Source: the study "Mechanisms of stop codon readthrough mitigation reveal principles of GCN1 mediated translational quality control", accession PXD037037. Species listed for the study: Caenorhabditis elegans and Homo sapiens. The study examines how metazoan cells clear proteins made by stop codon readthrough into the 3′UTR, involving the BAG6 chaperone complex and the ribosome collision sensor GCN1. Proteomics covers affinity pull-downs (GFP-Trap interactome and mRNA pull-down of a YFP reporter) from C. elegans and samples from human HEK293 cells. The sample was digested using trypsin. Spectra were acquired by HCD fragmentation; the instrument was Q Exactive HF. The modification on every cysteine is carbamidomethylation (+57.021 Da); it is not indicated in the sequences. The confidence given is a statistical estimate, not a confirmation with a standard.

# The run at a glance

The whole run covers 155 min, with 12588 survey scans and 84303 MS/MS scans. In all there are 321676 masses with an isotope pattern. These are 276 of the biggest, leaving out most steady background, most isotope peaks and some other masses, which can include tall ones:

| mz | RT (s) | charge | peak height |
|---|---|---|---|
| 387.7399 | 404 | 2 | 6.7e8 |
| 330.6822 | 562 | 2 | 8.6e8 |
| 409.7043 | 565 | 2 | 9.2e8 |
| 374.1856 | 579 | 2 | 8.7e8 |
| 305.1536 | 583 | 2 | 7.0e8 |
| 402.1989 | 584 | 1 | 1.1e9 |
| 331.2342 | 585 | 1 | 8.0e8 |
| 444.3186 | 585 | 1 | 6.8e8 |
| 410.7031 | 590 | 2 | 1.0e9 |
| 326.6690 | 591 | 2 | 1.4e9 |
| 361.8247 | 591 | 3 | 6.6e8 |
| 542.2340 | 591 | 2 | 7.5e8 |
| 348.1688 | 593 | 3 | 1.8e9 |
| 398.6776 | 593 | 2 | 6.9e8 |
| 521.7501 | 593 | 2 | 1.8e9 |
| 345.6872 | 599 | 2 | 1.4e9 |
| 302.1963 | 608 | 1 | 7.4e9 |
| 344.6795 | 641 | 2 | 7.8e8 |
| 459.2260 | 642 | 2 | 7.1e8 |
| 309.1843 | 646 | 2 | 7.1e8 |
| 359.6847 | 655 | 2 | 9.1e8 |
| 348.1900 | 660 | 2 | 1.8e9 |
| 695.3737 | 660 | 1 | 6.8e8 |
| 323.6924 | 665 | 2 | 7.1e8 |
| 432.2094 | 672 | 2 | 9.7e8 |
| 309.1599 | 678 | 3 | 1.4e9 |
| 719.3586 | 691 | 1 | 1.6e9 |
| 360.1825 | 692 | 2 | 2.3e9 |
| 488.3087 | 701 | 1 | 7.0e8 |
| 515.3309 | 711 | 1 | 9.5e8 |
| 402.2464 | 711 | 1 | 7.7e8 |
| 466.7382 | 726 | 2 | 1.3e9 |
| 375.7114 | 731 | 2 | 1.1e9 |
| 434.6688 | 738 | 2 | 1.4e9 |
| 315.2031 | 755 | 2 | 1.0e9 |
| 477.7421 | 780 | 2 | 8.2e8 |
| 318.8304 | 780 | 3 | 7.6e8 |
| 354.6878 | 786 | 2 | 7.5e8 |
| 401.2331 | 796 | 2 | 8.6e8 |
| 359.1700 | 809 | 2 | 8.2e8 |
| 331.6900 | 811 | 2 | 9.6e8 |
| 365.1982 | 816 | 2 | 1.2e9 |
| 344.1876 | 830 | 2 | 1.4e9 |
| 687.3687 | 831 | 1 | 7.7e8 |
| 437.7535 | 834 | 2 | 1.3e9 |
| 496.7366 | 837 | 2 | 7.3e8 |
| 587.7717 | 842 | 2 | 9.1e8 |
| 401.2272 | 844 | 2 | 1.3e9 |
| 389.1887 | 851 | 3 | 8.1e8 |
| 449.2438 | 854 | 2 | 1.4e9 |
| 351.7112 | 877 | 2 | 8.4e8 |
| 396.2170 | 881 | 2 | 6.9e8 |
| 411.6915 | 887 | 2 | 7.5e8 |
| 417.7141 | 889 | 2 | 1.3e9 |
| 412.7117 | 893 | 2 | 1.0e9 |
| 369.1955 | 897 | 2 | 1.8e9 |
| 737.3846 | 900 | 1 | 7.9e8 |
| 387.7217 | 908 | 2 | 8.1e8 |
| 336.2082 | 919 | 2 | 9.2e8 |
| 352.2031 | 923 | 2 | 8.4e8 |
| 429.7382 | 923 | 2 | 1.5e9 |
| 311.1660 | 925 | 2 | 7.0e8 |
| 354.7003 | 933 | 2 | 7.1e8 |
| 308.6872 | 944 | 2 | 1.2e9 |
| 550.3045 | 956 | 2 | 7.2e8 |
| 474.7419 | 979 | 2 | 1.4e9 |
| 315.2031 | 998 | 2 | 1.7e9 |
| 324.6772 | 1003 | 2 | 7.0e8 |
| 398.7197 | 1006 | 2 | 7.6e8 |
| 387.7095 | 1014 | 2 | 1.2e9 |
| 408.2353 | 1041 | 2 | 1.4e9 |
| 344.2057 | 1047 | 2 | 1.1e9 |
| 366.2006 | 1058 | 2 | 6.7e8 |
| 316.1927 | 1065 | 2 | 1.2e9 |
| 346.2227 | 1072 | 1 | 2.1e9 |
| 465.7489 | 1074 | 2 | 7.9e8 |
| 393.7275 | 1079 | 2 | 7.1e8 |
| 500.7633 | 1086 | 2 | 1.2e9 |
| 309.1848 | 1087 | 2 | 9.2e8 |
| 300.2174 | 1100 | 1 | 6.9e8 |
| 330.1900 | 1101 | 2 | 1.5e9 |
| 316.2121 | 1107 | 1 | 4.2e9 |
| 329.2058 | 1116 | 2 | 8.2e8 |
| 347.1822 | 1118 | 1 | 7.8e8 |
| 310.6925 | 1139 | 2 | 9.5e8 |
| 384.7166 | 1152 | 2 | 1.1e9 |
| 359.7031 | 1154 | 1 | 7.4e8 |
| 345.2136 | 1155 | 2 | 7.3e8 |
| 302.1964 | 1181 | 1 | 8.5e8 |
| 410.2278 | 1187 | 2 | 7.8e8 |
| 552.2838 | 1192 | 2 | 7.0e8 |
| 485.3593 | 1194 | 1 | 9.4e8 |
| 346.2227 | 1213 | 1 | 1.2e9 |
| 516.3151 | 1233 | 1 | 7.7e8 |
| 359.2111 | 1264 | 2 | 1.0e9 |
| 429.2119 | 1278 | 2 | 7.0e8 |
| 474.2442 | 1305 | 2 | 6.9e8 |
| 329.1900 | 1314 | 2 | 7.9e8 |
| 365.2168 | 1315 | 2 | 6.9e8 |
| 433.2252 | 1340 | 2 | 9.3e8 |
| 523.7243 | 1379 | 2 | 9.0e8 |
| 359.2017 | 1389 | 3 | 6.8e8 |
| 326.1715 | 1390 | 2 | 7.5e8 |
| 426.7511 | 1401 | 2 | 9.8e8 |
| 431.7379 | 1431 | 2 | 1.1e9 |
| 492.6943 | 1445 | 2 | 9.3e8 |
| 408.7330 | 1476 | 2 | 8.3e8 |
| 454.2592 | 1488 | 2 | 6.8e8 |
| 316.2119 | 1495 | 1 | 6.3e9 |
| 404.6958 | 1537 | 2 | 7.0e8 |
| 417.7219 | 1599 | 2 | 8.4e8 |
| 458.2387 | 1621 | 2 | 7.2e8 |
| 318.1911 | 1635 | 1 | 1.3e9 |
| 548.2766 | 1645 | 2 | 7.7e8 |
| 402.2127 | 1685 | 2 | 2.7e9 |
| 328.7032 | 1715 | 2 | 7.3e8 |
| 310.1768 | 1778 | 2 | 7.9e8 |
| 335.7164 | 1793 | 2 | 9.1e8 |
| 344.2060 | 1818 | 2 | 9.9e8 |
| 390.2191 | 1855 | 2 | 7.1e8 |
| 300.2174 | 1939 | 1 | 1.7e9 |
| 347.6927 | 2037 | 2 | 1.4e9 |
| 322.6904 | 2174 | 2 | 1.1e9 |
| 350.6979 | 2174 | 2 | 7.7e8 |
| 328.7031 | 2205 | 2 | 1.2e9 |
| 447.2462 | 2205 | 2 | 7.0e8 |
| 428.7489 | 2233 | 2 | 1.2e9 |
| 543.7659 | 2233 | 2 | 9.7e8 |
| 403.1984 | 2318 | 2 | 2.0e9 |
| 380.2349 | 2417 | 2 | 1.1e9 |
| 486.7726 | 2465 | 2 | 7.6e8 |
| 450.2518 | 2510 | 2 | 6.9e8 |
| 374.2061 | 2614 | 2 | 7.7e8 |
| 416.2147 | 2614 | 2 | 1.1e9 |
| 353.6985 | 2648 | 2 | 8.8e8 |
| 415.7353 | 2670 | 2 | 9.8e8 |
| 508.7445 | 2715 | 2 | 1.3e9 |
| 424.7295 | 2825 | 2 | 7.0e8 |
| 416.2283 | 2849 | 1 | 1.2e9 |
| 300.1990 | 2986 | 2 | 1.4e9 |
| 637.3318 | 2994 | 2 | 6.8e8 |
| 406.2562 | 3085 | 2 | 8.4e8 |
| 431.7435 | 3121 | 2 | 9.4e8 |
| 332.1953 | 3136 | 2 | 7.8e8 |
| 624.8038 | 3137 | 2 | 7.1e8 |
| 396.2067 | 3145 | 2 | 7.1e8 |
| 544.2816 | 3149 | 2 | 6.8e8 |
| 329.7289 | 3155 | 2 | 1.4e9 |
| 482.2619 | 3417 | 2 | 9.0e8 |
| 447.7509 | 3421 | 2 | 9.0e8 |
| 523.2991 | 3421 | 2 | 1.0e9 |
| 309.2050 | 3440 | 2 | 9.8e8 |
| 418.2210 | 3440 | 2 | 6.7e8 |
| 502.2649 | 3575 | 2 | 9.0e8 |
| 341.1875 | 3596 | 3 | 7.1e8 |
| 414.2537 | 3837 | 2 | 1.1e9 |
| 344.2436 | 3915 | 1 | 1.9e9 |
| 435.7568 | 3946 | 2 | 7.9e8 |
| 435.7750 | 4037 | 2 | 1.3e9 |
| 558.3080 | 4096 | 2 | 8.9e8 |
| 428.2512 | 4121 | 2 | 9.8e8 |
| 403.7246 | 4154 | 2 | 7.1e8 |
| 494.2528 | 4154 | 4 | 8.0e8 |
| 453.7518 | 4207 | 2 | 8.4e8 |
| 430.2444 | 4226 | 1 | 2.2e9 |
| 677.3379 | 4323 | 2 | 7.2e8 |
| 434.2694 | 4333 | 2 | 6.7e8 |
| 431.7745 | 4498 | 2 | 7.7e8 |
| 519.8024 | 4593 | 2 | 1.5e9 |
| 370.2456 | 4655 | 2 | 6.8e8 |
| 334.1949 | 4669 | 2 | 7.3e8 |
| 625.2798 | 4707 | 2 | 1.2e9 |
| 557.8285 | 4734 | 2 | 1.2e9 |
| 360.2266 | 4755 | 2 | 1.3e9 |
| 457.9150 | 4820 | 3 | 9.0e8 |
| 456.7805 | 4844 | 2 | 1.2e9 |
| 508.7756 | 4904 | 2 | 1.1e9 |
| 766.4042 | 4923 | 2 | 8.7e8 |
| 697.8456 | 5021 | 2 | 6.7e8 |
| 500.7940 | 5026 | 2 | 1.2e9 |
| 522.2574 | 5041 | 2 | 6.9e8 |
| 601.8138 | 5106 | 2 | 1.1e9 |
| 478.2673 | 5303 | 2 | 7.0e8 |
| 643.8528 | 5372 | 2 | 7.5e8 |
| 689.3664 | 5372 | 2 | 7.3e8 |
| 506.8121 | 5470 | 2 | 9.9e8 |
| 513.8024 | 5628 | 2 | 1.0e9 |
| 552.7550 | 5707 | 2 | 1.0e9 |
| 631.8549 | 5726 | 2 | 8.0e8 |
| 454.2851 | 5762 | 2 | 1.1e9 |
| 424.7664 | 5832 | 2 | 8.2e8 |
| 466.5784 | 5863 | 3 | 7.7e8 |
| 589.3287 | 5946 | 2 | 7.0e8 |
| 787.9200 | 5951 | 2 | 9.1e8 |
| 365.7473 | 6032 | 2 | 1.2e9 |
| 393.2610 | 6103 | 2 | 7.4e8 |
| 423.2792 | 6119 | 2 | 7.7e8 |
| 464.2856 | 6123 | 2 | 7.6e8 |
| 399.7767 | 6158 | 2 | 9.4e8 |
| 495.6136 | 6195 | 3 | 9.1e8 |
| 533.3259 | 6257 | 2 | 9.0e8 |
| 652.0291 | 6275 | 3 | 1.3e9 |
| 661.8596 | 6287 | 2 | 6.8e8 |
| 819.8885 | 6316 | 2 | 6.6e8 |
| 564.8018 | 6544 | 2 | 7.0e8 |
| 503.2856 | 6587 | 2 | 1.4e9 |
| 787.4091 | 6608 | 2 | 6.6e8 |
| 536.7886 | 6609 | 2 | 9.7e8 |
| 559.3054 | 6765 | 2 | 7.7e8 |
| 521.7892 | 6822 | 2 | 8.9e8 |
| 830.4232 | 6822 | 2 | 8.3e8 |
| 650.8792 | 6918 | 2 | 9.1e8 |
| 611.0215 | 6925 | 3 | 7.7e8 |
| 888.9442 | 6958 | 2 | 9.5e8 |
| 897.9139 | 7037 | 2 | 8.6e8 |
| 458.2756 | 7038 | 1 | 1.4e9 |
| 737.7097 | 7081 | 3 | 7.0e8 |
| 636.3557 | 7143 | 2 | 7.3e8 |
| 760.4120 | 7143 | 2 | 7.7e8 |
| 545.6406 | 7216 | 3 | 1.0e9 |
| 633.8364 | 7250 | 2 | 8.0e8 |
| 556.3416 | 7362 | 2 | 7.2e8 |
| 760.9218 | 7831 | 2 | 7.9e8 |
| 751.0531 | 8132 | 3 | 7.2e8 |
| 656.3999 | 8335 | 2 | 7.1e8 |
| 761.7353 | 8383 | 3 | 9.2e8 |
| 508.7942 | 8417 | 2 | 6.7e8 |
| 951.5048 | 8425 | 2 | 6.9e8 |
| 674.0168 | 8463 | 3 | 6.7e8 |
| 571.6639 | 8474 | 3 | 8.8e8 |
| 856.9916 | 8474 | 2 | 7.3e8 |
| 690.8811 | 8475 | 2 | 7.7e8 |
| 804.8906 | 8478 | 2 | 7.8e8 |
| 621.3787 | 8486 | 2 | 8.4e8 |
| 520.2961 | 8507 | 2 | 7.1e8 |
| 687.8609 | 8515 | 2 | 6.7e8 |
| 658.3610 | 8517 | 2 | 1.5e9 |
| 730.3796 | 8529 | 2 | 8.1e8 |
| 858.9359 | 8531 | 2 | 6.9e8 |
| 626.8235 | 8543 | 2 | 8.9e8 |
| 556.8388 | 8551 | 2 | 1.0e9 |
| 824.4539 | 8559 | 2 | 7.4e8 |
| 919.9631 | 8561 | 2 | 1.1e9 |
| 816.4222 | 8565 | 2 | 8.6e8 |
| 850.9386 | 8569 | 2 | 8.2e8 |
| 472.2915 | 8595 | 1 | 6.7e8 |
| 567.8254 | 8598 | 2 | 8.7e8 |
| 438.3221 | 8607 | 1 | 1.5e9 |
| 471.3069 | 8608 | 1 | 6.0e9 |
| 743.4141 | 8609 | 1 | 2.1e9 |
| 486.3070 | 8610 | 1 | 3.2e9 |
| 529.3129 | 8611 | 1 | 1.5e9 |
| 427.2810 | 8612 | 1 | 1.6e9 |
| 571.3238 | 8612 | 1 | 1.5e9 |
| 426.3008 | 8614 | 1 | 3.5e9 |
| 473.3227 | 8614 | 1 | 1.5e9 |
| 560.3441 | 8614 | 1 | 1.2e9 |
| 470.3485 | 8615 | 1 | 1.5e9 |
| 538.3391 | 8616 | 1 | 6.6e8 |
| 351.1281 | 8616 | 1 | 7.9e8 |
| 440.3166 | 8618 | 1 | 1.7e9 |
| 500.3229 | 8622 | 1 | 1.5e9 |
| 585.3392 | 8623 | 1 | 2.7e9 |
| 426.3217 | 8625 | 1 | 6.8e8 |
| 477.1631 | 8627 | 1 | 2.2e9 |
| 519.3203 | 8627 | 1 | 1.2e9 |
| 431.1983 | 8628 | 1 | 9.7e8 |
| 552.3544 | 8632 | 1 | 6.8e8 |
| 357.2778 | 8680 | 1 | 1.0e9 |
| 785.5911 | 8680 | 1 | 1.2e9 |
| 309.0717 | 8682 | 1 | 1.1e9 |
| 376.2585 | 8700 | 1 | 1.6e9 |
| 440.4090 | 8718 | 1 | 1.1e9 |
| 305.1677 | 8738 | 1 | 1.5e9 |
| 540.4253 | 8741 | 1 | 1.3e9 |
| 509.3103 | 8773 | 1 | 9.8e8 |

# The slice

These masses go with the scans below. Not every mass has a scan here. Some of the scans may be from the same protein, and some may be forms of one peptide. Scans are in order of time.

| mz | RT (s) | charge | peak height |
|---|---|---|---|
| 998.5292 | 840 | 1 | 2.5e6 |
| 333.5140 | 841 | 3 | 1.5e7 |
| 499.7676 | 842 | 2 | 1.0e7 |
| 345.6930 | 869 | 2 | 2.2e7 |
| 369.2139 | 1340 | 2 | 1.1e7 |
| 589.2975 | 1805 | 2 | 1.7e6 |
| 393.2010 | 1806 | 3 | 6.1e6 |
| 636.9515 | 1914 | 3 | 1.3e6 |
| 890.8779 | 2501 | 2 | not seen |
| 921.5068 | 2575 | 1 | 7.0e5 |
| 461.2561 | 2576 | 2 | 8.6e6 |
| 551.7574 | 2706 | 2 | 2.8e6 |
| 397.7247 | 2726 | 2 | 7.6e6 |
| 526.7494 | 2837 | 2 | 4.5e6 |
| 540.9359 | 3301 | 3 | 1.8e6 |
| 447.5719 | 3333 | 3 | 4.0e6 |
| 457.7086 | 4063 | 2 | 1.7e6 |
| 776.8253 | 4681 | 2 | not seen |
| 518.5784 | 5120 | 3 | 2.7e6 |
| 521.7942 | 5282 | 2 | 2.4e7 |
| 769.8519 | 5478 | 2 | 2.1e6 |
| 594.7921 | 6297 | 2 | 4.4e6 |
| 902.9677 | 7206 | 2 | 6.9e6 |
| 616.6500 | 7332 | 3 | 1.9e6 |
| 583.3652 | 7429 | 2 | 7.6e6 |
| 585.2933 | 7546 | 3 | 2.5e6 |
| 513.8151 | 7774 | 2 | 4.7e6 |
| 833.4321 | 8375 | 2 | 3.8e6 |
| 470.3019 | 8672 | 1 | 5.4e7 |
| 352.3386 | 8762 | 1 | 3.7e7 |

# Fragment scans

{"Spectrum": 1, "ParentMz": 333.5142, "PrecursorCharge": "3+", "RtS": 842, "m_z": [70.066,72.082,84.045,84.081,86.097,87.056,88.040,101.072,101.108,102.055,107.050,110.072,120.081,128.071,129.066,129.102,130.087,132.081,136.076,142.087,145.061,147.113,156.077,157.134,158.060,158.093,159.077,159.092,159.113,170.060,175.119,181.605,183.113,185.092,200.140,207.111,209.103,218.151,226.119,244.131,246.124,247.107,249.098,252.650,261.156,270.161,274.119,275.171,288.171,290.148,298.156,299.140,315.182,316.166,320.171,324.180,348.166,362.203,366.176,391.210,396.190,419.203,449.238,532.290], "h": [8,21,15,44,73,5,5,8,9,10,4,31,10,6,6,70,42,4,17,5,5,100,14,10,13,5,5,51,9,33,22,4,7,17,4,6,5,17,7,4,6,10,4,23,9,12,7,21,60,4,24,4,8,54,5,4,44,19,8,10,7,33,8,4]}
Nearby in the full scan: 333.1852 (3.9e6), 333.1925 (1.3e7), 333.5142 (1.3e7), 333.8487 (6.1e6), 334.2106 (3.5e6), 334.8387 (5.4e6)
Match: EVHALSSGAK
ID confidence: firm
Competing matches: -
Peak labels: imm(V) (72.082); imm(E-18) (84.045); imm(K-17) (84.081); imm(L/I) (86.097); imm(K) (101.108); a1 (102.055); imm(H) (110.072); y1-18 (129.102); y1-17 (130.087); y1 (147.113); y4^2 (181.605); y2-18 (200.140); y2 (218.151); y3 (275.171); b3-18 (348.166); y4 (362.203); b3 (366.176); b4-18 (419.203); y5 (449.238); b5-18 (532.290)

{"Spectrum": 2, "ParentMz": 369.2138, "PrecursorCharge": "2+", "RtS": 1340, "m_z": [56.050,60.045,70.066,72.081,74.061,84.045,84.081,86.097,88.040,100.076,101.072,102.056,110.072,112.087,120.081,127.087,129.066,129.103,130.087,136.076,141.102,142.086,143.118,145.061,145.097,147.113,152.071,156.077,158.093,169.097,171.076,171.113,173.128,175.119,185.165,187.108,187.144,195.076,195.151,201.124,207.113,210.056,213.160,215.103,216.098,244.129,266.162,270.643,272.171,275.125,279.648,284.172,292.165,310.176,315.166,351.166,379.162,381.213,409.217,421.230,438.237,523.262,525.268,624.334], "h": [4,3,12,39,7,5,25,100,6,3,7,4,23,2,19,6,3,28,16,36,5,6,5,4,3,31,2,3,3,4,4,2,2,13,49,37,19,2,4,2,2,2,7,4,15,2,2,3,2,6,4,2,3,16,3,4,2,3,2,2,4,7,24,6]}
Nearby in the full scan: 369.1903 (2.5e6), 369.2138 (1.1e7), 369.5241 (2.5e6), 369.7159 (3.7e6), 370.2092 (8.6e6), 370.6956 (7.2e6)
Match: LVSGAYK
ID confidence: good
Competing matches: -
Peak labels: imm(S) (60.045); imm(V) (72.081); imm(K-17) (84.081); imm(L/I) (86.097); internal GA-28 (101.072); internal GA (129.066); y1-18 (129.103); y1-17 (130.087); imm(Y) (136.076); internal SG (145.061); y1 (147.113); internal VS-18 (169.097); a2 (185.165); internal VS (187.108); b2-18 (195.151); b2 (213.160); internal SGA (216.098); internal VSG (244.129); y2-18 (292.165); y2 (310.176); internal VSGA (315.166); internal SGAY (379.162); y3 (381.213); y4 (438.237); y5 (525.268); y6 (624.334)

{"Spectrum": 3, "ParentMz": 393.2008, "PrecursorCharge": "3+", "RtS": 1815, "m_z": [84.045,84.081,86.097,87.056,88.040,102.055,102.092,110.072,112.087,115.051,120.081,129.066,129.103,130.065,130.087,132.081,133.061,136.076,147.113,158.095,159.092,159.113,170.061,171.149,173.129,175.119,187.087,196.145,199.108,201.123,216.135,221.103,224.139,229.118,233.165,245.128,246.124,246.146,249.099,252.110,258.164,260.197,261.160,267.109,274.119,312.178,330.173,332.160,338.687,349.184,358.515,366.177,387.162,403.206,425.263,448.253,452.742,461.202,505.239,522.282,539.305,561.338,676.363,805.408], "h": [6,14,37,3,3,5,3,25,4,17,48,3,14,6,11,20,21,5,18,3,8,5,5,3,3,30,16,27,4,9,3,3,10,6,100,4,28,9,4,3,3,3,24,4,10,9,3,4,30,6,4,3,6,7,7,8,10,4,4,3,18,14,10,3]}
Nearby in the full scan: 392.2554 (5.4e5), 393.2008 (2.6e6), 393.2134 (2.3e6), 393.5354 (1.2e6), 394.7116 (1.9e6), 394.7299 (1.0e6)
Match: SWVEHNIHR
ID confidence: firm
Competing matches: -
Peak labels: imm(E-18) (84.045); imm(L/I) (86.097); imm(N) (87.056); imm(E) (102.055); imm(H) (110.072); imm(R-17) (112.087); y1-17 (158.095); imm(W) (159.092); y1 (175.119); a2 (246.124); b2 (274.119); y2 (312.178); y5-17^2 (330.173); y5^2 (338.687); internal VEH (366.177); y6^2 (403.206); y3 (425.263); y7^2 (452.742); y4-17 (522.282); y4 (539.305); y5 (676.363); y6 (805.408)

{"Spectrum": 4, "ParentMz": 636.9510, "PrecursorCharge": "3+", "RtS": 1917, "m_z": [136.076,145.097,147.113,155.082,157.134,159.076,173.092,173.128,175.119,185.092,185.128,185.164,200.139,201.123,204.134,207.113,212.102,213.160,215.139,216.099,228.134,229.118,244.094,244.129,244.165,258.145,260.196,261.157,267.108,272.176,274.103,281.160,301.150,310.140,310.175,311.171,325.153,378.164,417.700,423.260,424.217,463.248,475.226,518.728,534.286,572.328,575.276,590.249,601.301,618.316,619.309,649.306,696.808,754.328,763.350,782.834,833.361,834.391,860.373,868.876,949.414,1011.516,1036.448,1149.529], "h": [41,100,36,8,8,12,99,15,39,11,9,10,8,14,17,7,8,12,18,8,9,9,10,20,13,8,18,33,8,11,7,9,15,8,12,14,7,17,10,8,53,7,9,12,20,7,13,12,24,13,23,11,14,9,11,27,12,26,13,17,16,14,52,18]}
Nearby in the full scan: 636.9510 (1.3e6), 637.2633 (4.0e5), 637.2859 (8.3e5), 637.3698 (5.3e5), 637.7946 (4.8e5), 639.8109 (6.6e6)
Match: TAATGDNELSDANDACRK
ID confidence: firm
Competing matches: -
Peak labels: a2 (145.097); y1 (147.113); b2-18 (155.082); internal TG (159.076); b2 (173.092); internal LS-28 (173.128); internal LS (201.123); internal NE-28 (216.099); internal NE (244.094); b3 (244.129); internal TGD (274.103); internal AATG (301.150); y5^2 (325.153); y7^2 (417.700); y3 (463.248); y9^2 (518.728); y4 (534.286); y10^2 (575.276); y5 (649.306); y12^2 (696.808); y13^2 (754.328); y6 (763.350); y14^2 (782.834); y15^2 (833.361); y7 (834.391); y16-17^2 (860.373); y16^2 (868.876); y8 (949.414); y9 (1036.448); y10 (1149.529)

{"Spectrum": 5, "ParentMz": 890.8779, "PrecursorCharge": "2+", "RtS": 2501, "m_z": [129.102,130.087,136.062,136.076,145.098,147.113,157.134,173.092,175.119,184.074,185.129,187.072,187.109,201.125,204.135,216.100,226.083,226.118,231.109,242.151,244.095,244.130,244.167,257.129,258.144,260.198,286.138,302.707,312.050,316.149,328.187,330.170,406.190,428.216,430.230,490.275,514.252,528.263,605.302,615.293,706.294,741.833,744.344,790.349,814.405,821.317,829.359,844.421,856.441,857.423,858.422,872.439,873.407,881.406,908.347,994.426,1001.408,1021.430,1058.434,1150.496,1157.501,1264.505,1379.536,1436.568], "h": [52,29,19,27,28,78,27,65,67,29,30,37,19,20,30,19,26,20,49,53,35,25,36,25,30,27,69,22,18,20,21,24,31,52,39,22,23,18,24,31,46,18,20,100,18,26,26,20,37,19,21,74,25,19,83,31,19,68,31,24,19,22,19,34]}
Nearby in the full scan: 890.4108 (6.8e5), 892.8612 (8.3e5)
Against scan 4, the neutral mass is about 128.09 Da lighter. Shared peaks include that scan's b2 and b3. Shifted by that mass: scan 4's y4 to 406.190 (y3 here), y7 to 706.294 (y6 here), y8 to 821.317 (y7 here), y9 to 908.347 (y8 here), y10 to 1021.430 (y9 here).
Match: TAATGDNELSDANDACR
ID confidence: firm
Competing matches: -
Peak labels: a2 (145.098); b2 (173.092); y1 (175.119); b3-18 (226.118); b3 (244.130); internal LSD (316.149); y3 (406.190); y6 (706.294); y7 (821.317); b9 (873.407); y8 (908.347); y9 (1021.430); b11-17 (1058.434); y10 (1150.496); y11 (1264.505); y12 (1379.536); y13 (1436.568)

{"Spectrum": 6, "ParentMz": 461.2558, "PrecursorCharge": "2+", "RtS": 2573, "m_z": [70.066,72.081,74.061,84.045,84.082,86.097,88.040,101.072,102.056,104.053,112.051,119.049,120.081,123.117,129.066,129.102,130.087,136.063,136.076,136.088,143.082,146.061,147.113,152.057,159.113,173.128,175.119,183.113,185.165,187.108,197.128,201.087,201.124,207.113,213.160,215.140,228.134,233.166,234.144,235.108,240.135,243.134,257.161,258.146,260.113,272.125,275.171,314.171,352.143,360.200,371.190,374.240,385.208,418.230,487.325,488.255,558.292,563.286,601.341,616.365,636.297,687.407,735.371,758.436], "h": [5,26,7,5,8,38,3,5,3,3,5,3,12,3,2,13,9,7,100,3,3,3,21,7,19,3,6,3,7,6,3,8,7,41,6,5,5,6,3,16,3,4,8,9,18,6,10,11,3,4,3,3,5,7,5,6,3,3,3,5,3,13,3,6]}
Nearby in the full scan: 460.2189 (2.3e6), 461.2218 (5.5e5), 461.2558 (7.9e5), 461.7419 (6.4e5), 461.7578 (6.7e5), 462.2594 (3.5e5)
Match: YAAELVQK
ID confidence: firm
Competing matches: -
Peak labels: imm(V) (72.081); imm(E-18) (84.045); imm(K-17) (84.082); imm(L/I) (86.097); imm(Q) (101.072); imm(E) (102.056); y1-18 (129.102); y1-17 (130.087); imm(Y) (136.076); internal AA (143.082); y1 (147.113); internal LV-28 (185.165); internal AE (201.087); a2 (207.113); internal LV (213.160); internal EL-28 (215.140); internal VQ (228.134); b2 (235.108); internal EL (243.134); y2-18 (257.161); y2-17 (258.146); internal AAE (272.125); y2 (275.171); internal AEL (314.171); y3 (374.240); internal AAEL (385.208); y4 (487.325); y5 (616.365); y6 (687.407); y7 (758.436)

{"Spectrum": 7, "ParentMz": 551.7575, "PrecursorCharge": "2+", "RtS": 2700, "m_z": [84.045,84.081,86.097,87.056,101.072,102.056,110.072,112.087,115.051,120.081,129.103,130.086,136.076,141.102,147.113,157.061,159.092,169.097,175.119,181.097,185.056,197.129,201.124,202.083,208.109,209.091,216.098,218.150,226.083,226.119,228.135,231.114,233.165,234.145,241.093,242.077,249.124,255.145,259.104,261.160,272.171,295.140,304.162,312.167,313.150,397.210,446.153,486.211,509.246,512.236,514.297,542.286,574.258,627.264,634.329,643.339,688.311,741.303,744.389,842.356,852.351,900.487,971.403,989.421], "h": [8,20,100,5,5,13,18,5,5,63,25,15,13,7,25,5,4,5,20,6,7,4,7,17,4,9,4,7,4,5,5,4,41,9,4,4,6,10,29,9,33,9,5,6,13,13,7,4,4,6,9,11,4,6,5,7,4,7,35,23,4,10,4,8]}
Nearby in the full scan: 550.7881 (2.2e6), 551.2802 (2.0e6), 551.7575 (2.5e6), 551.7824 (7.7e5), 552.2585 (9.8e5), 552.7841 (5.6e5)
Match: IFTNDDYSK
ID confidence: firm
Competing matches: -
Peak labels: imm(K-17) (84.081); imm(L/I) (86.097); imm(N) (87.056); imm(F) (120.081); y1-18 (129.103); y1-17 (130.086); imm(Y) (136.076); y1 (147.113); internal TN (216.098); internal FT-18 (231.114); a2 (233.165); y2 (234.145); internal FT (249.124); b2 (261.160); y3 (397.210); internal TNDD (446.153); y8-18^2 (486.211); y4 (512.236); b5-17 (574.258); y5 (627.264); y6 (741.303); y7 (842.356); b7-17 (852.351); y8-18 (971.403); y8 (989.421)

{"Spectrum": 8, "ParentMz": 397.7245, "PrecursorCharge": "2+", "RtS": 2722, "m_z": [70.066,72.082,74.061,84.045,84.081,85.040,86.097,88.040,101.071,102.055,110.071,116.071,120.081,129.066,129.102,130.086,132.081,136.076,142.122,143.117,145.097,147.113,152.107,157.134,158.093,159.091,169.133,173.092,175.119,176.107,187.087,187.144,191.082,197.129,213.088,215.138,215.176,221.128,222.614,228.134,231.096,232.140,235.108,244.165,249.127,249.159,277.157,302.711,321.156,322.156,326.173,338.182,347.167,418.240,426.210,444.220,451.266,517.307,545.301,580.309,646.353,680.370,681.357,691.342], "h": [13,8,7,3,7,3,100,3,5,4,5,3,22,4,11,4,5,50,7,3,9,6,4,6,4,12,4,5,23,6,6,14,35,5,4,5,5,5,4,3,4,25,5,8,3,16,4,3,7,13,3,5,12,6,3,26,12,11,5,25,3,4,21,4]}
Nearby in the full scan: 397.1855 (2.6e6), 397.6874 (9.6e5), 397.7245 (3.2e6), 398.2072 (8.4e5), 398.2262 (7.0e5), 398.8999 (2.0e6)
Match: ISHLEVP
ID confidence: fair
Competing matches: -
Peak labels: imm(P) (70.066); imm(V) (72.082); imm(E-18) (84.045); imm(L/I) (86.097); imm(E) (102.055); imm(H) (110.071); y1 (116.071); y2-18 (197.129); y2 (215.138); y3-18 (326.173); b3 (338.182); b4 (451.266); b5 (580.309); y6 (681.357)

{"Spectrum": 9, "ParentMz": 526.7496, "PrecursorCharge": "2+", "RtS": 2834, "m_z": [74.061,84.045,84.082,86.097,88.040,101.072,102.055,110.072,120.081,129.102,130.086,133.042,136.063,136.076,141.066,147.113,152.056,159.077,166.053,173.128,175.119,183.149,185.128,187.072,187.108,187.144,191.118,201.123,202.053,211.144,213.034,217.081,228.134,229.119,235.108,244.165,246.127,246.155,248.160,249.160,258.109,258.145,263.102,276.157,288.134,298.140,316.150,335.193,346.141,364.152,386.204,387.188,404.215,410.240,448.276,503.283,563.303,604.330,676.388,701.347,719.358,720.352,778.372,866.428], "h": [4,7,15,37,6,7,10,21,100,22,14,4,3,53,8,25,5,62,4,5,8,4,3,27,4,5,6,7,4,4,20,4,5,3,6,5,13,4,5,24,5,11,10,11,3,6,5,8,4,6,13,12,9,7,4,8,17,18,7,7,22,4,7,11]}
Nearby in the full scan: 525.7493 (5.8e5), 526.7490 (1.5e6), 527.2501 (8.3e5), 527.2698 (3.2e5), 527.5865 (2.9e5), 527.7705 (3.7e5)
Match: DAFDTVQEK
ID confidence: firm
Competing matches: -
Peak labels: imm(T) (74.061); imm(E-18) (84.045); imm(K-17) (84.082); a1 (88.040); imm(Q) (101.072); imm(E) (102.055); imm(F) (120.081); y1-18 (129.102); y1-17 (130.086); y1 (147.113); a2 (159.077); internal TV-28 (173.128); b2 (187.072); internal TV (201.123); internal DT (217.081); internal VQ (228.134); internal FD-28 (235.108); internal QE (258.109); y2-18 (258.145); internal FD (263.102); y2 (276.157); internal DTV-18 (298.140); internal DTV (316.150); internal FDT-18 (346.141); internal FDT (364.152); y3-18 (386.204); y3-17 (387.188); y3 (404.215); y4 (503.283); y5 (604.330); y6-18 (701.347); y6 (719.358); y7 (866.428)

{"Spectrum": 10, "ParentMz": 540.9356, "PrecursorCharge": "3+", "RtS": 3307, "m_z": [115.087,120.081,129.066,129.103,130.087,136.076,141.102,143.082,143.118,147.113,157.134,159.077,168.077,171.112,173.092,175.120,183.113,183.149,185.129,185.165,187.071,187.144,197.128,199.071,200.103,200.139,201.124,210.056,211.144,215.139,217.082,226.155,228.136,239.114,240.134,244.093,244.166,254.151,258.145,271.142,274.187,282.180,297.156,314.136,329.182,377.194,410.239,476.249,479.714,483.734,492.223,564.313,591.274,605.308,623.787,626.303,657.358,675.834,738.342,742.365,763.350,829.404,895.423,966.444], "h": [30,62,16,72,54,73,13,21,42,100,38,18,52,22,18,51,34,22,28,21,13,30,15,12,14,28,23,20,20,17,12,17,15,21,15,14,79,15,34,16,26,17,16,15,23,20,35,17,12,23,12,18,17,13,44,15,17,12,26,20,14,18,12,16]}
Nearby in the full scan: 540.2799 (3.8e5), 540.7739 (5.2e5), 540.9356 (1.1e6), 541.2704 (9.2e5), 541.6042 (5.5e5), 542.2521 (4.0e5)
Match: AAQVDAVHSHLDAMR
ID confidence: firm
Competing matches: -
Peak labels: a2 (115.087); b2 (143.082); y1 (175.120); b3 (271.142); y3 (377.194); y8^2 (483.734); y4 (492.223); y5 (605.308); y11^2 (626.303); y12^2 (675.834); y6 (742.365); y7 (829.404); y8 (966.444)

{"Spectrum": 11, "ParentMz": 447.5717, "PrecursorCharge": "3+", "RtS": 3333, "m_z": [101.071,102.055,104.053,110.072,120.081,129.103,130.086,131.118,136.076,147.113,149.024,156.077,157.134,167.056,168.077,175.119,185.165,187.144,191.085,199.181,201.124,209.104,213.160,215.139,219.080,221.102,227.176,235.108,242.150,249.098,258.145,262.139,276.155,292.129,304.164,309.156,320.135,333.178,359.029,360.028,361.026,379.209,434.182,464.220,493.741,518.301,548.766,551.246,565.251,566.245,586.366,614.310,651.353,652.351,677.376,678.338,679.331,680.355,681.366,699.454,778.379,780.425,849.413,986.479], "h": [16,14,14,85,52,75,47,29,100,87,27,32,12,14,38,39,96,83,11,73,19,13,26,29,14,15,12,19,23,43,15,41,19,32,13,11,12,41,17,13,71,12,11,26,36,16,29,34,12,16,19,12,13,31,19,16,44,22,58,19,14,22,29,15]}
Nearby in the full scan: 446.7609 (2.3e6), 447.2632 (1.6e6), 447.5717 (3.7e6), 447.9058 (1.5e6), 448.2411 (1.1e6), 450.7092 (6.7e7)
Match: LLQHANISMADK
ID confidence: firm
Competing matches: -
Peak labels: imm(Q) (101.071); imm(M) (104.053); imm(H) (110.072); y1-18 (129.103); y1-17 (130.086); y1 (147.113); a2 (199.181); b2 (227.176); y2 (262.139); y3 (333.178); internal LQH (379.209); y4 (464.220); y9^2 (493.741); y10-18^2 (548.766); y5 (551.246); y11^2 (614.310); b6 (677.376); y7 (778.379); y8 (849.413); y9 (986.479)

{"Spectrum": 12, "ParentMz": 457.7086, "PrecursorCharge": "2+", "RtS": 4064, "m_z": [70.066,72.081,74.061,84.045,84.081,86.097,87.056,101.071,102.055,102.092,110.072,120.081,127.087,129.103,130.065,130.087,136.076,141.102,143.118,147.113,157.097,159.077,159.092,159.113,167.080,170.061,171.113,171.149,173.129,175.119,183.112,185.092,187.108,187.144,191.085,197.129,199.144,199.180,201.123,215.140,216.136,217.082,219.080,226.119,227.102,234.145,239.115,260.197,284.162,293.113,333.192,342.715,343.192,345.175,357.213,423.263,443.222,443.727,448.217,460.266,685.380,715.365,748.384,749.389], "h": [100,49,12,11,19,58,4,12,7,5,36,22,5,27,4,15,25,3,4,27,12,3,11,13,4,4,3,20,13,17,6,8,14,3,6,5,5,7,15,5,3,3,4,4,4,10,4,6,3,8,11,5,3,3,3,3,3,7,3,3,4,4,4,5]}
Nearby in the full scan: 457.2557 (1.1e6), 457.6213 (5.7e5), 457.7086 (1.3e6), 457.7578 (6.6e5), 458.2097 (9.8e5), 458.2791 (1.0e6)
Match: M(ox)ATFDWK
ID confidence: good
Competing matches: -
Peak labels: imm(T) (74.061); imm(K-17) (84.081); imm(F) (120.081); y1-18 (129.103); y1-17 (130.087); y1 (147.113); imm(W) (159.092); a2 (191.085); b2 (219.080); y2 (333.192); y3 (448.217)

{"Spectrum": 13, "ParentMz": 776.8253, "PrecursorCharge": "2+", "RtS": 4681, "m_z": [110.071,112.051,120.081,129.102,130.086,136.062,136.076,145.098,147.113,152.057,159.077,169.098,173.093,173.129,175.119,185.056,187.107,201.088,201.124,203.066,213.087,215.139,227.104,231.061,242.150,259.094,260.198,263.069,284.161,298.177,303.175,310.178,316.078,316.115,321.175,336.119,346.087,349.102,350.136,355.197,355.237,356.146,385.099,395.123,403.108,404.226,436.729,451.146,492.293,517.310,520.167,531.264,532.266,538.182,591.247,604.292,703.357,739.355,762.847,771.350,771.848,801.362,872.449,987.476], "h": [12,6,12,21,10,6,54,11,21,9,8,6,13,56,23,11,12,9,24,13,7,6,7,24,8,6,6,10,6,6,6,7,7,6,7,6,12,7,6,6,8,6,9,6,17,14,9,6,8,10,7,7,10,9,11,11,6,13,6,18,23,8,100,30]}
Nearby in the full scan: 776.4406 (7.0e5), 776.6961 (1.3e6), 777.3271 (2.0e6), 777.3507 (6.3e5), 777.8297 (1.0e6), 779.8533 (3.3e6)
Match: DDDGYDPEELTQR
ID confidence: firm
Competing matches: -
Peak labels: imm(Y) (136.076); y1 (175.119); a2 (203.066); b2 (231.061); y2 (303.175); internal DGY (336.119); b3 (346.087); internal PEE (356.146); b4-18 (385.099); b4 (403.108); y3 (404.226); y7^2 (436.729); internal DDGY (451.146); y4 (517.310); y7 (872.449); y8 (987.476)

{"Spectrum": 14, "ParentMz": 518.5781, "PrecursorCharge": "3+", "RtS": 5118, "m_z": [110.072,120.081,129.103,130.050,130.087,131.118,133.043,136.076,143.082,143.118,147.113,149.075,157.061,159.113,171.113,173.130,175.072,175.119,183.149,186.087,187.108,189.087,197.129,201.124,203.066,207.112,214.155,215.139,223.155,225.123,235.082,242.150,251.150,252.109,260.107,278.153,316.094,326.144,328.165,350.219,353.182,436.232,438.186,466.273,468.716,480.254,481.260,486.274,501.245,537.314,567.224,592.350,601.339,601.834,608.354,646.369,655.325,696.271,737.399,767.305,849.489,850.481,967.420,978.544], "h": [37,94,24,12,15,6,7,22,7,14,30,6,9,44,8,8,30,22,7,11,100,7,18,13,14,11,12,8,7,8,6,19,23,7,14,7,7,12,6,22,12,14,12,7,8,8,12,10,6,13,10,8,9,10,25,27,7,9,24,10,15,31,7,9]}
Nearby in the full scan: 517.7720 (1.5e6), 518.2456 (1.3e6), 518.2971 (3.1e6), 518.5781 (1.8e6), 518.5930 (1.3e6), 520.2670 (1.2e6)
Match: FSTHISLAEECMK at M+1
ID confidence: firm
Competing matches: -
Peak labels: imm(H) (110.072); imm(F) (120.081); y1-18 (129.103); y1-17 (130.087); imm(C(cam)) (133.043); y1 (147.113); a2 (207.112); y2 (278.153); internal STH (326.144); b6-18^2 (328.165); y3 (438.186); y4 (567.224); b6-18 (655.325); y5 (696.271); y6 (767.305); y8 (967.420)

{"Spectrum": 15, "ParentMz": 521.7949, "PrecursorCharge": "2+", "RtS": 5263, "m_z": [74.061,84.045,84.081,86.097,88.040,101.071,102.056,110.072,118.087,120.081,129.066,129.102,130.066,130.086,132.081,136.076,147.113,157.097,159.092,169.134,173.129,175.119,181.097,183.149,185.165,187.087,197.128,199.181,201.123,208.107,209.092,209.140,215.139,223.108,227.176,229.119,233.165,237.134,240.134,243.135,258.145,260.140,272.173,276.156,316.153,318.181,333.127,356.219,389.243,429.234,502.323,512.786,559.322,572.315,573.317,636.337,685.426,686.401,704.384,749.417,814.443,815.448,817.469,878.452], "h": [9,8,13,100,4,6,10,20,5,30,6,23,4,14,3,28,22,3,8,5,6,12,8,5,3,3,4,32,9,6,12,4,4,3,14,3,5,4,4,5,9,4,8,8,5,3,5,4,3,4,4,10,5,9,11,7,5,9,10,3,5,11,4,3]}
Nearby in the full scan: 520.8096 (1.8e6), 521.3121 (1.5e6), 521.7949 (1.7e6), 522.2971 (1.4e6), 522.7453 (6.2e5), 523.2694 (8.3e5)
Match: QPISDLLEK
ID confidence: firm
Competing matches: -
Peak labels: imm(E-18) (84.045); imm(K-17) (84.081); imm(L/I) (86.097); imm(D) (88.040); a1 (101.071); imm(E) (102.056); y1-18 (129.102); y1-17 (130.086); y1 (147.113); b2-18 (208.107); b2-17 (209.092); y2-18 (258.145); y2 (276.156); internal ISD (316.153); internal LLE (356.219); y3 (389.243); internal ISDL (429.234); y4 (502.323); precursor-18^2 (512.786); b6-18 (636.337); y6 (704.384); b7-18 (749.417); y7 (817.469)

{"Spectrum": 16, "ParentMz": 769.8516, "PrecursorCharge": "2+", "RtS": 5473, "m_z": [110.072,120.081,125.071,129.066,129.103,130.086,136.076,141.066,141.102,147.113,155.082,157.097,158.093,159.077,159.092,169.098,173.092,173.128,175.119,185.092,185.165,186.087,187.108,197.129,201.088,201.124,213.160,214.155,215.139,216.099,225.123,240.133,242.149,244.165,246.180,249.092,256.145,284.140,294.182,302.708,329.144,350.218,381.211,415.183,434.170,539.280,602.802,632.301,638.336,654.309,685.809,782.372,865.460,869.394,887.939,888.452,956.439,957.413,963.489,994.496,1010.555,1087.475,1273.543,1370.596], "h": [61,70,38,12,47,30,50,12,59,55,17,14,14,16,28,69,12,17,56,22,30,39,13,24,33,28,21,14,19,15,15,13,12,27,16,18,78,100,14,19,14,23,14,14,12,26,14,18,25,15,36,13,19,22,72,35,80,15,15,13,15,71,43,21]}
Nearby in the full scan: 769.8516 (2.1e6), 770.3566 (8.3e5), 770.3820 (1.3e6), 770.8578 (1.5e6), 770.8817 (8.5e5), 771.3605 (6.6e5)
Match: PAPWMSSQDGTSFK
ID confidence: firm
Competing matches: -
Peak labels: imm(F) (120.081); y1-18 (129.103); y1-17 (130.086); a2 (141.102); y1 (147.113); imm(W) (159.092); b2 (169.098); y2 (294.182); y3 (381.211); internal PWM (415.183); internal MSSQ (434.170); y5 (539.280); y6 (654.309); y12^2 (685.809); y7 (782.372); y8 (869.394); y9 (956.439); y10 (1087.475); y11 (1273.543); y12 (1370.596)

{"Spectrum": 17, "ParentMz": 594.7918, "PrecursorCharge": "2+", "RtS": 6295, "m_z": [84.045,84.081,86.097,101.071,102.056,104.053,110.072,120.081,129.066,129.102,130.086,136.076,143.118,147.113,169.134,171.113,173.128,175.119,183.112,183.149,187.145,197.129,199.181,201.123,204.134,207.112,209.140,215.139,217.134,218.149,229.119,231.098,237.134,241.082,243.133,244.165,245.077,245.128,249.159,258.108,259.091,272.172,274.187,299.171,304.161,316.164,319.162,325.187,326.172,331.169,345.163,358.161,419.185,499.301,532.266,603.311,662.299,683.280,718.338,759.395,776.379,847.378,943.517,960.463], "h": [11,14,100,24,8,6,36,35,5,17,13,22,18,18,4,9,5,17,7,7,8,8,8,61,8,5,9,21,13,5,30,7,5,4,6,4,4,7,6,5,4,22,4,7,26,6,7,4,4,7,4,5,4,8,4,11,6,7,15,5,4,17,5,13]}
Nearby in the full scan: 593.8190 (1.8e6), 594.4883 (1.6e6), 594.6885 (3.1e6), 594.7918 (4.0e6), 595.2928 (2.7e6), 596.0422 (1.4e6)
Match: DIIEDAIDER
ID confidence: firm
Competing matches: -
Peak labels: imm(E-18) (84.045); imm(L/I) (86.097); imm(E) (102.056); y1 (175.119); a2 (201.123); b2 (229.119); y2 (304.161); internal IED (358.161); y3 (419.185); y4 (532.266); y5 (603.311); y6 (718.338); y7 (847.378); y8 (960.463)

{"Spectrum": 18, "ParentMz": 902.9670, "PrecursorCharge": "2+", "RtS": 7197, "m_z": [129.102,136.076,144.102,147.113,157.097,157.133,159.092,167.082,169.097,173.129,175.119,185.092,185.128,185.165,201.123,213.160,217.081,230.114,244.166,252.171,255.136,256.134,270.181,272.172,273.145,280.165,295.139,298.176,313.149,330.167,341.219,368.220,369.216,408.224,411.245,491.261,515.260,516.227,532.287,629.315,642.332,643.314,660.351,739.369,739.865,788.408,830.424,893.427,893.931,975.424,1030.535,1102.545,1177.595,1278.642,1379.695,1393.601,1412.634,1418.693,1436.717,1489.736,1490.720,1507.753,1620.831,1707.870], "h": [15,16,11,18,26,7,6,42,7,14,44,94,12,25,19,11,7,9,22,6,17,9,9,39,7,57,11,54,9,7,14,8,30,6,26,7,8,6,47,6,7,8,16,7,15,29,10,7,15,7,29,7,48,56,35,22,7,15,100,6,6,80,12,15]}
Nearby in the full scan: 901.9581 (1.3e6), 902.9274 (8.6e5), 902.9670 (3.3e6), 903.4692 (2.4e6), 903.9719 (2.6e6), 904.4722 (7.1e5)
Match: PSIAGTTFEIQQPYPR
ID confidence: firm
Competing matches: -
Peak labels: imm(Y) (136.076); a2 (157.097); internal IA-28 (157.133); b2-18 (167.082); internal SI-28 (173.129); y1 (175.119); b2 (185.092); internal IA (185.128); internal SI (201.123); internal AGT (230.114); a3 (270.181); y2 (272.172); b3-18 (280.165); b3 (298.176); a4 (341.219); b4 (369.216); b5-18 (408.224); y4-17 (515.260); y4 (532.287); y5-17 (643.314); y5 (660.351); y6 (788.408); y8 (1030.535); y9 (1177.595); y10 (1278.642); y11 (1379.695); y12-18 (1418.693); y12 (1436.717); y13-18 (1489.736); y13-17 (1490.720); y13 (1507.753); y14 (1620.831); y15 (1707.870)

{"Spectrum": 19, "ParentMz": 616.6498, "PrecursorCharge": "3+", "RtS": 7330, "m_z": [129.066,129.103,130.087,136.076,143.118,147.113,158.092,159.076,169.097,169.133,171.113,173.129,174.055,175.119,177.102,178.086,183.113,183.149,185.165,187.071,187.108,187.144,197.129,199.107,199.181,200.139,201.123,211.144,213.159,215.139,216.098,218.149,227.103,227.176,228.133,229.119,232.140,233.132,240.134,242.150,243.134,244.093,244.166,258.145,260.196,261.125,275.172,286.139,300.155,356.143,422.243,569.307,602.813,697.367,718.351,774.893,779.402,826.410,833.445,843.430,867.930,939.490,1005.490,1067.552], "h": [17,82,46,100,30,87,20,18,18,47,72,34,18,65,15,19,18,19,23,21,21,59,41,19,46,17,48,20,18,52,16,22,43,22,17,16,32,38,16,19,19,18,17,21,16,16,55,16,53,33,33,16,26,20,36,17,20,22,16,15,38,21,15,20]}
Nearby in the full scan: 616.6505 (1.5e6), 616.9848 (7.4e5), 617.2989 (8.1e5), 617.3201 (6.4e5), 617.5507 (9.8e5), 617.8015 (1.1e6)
Match: IGELSGSHQIEQFFGAK
ID confidence: firm
Competing matches: -
Peak labels: y1-18 (129.103); y1-17 (130.087); a2 (143.118); y1 (147.113); b2 (171.113); y2-18 (200.139); y2-17 (201.123); y2 (218.149); y3-17 (258.145); y3 (275.172); b3 (300.155); y4 (422.243); y5 (569.307); y10^2 (602.813); y6 (697.367); y13^2 (718.351); y14^2 (774.893); y7 (826.410); y16^2 (867.930); y8 (939.490); b10-17 (1005.490); y9 (1067.552)

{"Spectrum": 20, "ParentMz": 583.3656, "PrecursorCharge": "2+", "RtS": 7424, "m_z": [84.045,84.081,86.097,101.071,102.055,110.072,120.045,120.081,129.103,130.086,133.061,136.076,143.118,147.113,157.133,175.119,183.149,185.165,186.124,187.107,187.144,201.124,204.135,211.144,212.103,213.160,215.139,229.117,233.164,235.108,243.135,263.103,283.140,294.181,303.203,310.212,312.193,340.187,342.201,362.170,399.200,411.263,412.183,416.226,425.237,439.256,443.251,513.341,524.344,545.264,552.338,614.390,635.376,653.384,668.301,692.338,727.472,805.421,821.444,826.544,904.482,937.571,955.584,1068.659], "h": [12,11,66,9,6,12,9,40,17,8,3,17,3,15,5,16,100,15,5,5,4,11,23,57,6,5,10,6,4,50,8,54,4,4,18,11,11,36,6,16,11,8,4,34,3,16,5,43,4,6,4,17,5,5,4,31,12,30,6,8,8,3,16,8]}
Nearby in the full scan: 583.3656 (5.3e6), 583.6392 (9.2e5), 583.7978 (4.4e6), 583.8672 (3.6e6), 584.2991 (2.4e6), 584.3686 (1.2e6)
Match: PLEVITPLVGK
ID confidence: firm
Competing matches: -
Peak labels: imm(E-18) (84.045); imm(K-17) (84.081); imm(L/I) (86.097); imm(E) (102.055); y1-18 (129.103); y1-17 (130.086); y1 (147.113); a2 (183.149); internal VI-28 (185.165); y2-18 (186.124); y2-17 (187.107); internal IT-28 (187.144); internal EV-28 (201.124); y2 (204.135); b2 (211.144); internal VI (213.160); internal IT (215.139); internal EV (229.117); internal LE (243.135); y3 (303.203); internal PLV (310.212); a3 (312.193); b3 (340.187); internal LEV (342.201); a4 (411.263); b4 (439.256); internal EVIT (443.251); y5 (513.341); a5 (524.344); b5 (552.338); y6 (614.390); b6-18 (635.376); b6 (653.384); y7 (727.472); y8 (826.544); y9-18 (937.571); y9 (955.584); y10 (1068.659)

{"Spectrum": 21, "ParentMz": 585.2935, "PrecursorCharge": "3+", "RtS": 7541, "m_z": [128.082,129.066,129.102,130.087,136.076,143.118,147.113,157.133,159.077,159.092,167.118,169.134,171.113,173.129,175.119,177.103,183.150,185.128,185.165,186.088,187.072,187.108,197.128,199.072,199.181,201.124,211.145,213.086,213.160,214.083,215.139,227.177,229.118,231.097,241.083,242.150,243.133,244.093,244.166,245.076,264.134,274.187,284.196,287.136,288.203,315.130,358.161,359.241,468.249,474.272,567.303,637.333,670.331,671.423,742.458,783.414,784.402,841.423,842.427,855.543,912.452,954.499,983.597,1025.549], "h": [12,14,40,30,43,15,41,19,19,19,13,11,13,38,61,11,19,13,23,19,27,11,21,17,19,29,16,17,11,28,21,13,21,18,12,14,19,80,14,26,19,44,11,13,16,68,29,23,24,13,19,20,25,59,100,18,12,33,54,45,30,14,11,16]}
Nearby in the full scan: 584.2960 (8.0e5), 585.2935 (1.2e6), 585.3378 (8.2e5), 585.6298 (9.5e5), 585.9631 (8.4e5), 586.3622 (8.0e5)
Match: EELDEIIELSGHDVR
ID confidence: good
Competing matches: -
Peak labels: y1 (175.119); a2 (231.097); b2-18 (241.083); y2 (274.187); y6 (670.331); y7 (783.414); b7 (842.427); y8 (912.452); y9 (1025.549)

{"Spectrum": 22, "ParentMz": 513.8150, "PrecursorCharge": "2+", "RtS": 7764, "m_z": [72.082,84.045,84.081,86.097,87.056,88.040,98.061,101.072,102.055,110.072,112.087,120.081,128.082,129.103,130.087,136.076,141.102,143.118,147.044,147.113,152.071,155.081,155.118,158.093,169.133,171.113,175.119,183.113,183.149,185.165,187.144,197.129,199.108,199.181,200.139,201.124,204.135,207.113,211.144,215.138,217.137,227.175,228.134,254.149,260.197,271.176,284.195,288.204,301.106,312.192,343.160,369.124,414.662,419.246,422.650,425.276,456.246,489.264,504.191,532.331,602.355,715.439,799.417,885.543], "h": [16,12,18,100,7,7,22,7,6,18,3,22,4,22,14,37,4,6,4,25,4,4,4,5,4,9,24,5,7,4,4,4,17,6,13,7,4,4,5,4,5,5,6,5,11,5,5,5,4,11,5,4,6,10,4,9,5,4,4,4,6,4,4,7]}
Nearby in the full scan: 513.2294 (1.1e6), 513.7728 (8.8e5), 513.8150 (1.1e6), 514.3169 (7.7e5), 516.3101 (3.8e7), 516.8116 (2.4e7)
Match: TIPITEKPK
ID confidence: speculative
Competing matches: -
Peak labels: imm(E-18) (84.045); imm(K-17) (84.081); imm(L/I) (86.097); imm(E) (102.055); y1-18 (129.103); y1-17 (130.087); y1 (147.113); a2 (187.144); b2-18 (197.129); b2 (215.138); a3 (284.195); b3 (312.192); b4 (425.276); internal TEKP (456.246); y5 (602.355); y6 (715.439)

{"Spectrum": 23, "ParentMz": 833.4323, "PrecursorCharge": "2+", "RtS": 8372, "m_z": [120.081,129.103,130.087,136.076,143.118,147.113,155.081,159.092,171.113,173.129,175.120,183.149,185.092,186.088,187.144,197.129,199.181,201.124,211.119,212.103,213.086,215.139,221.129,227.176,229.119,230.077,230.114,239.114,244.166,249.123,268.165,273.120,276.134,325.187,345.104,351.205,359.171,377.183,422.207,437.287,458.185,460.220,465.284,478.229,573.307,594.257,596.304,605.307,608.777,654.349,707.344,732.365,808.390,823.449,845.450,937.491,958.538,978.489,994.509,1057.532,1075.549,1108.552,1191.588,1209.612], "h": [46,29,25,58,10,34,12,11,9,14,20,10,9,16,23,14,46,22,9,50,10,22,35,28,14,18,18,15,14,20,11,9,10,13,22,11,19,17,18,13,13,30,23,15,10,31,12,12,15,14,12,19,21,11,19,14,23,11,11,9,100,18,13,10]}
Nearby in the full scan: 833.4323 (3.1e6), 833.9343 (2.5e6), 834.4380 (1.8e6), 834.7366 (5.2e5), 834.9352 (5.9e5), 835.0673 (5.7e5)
Match: TFQTLPGITIGDMGSK
ID confidence: firm
Competing matches: -
Peak labels: imm(F) (120.081); y1-18 (129.103); y1-17 (130.087); y1 (147.113); a2 (221.129); b2 (249.123); internal LPG (268.165); b3-18 (359.171); b3 (377.183); y4 (422.207); b4-18 (460.220); b4 (478.229); b5-18 (573.307); y6 (594.257); y7 (707.344); y8 (808.390); y10 (978.489); y11-18 (1057.532); y11 (1075.549)

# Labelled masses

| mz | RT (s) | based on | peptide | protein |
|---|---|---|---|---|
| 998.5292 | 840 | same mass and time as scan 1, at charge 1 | EVHALSSGAK | acox-3 |
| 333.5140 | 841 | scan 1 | EVHALSSGAK | acox-3 |
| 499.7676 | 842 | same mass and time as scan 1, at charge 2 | EVHALSSGAK | acox-3 |
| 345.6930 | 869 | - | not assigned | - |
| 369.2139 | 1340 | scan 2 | LVSGAYK | mmcm-1 |
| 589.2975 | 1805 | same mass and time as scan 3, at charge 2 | SWVEHNIHR | epg-3 |
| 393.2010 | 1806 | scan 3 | SWVEHNIHR | epg-3 |
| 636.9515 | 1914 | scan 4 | TAATGDNELSDANDACRK | DUF19 domain-containing protein (C6KRN4) |
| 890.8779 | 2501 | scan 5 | TAATGDNELSDANDACR | DUF19 domain-containing protein (C6KRN4) |
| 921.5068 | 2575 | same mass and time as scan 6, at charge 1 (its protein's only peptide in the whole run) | YAAELVQK | ubc-9 (rests on one peptide) |
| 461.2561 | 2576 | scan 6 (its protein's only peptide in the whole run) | YAAELVQK | ubc-9 (rests on one peptide) |
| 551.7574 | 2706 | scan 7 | IFTNDDYSK | ubxn-4 |
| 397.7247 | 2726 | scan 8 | ISHLEVP (uncertain) | iglr-2, if the peptide is right |
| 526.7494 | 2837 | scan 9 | DAFDTVQEK | tsp-8 |
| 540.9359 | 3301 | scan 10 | AAQVDAVHSHLDAMR | iglr-2 |
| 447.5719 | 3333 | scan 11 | LLQHANISMADK | unc-18 |
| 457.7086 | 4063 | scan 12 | M(ox)ATFDWK | acox-3 |
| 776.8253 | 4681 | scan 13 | DDDGYDPEELTQR | add-2 |
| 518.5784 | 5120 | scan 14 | FSTHISLAEECMK at M+1 | unc-18 |
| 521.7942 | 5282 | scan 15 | QPISDLLEK | epg-3 |
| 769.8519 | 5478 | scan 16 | PAPWMSSQDGTSFK | rfc-1 |
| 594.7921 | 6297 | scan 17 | DIIEDAIDER | unc-18 |
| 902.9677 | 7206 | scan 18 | PSIAGTTFEIQQPYPR | ubxn-4 |
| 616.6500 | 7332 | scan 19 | IGELSGSHQIEQFFGAK | rfc-1 |
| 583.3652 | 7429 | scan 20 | PLEVITPLVGK | ubxn-4 |
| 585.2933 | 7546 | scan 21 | EELDEIIELSGHDVR | rfc-1 |
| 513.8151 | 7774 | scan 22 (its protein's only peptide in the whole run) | TIPITEKPK (only a guess) | CPLANE1, if the peptide is right (rests on one peptide) |
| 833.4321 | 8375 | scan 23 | TFQTLPGITIGDMGSK | acox-3 |
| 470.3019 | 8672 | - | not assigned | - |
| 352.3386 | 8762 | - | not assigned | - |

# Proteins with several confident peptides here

- Scans 1, 12 and 23: 3 peptides of Acyl-coenzyme A oxidase acox-3 (acox-3, Q20992). These scans cover residues 12-18, 214-229 and 381-390 of its 667 residues.
- Scans 3 and 15: 2 peptides of Ectopic P granules protein 3 (epg-3, Q9XWU8). These scans cover residues 261-269 and 351-359 of its 458 residues.
- Scans 4 and 5: 2 peptides of DUF19 domain-containing protein (CELE_D1086.11, C6KRN4). These scans cover residues 190-207 of its 207 residues.
- Scans 7, 18 and 20: 3 peptides of UBX domain-containing protein 4 (ubxn-4, P34631). These scans cover residues 88-98, 316-331 and 333-341 of its 469 residues.
- Scans 11, 14 and 17: 3 peptides of Acetylcholine regulator unc-18 (unc-18, P34815). These scans cover residues 343-355, 425-436 and 483-492 of its 591 residues.
- Scans 16, 19 and 21: 3 peptides of Replication factor C subunit 1 (rfc-1, Q18841). These scans cover residues 328-341, 386-402 and 497-511 of its 839 residues.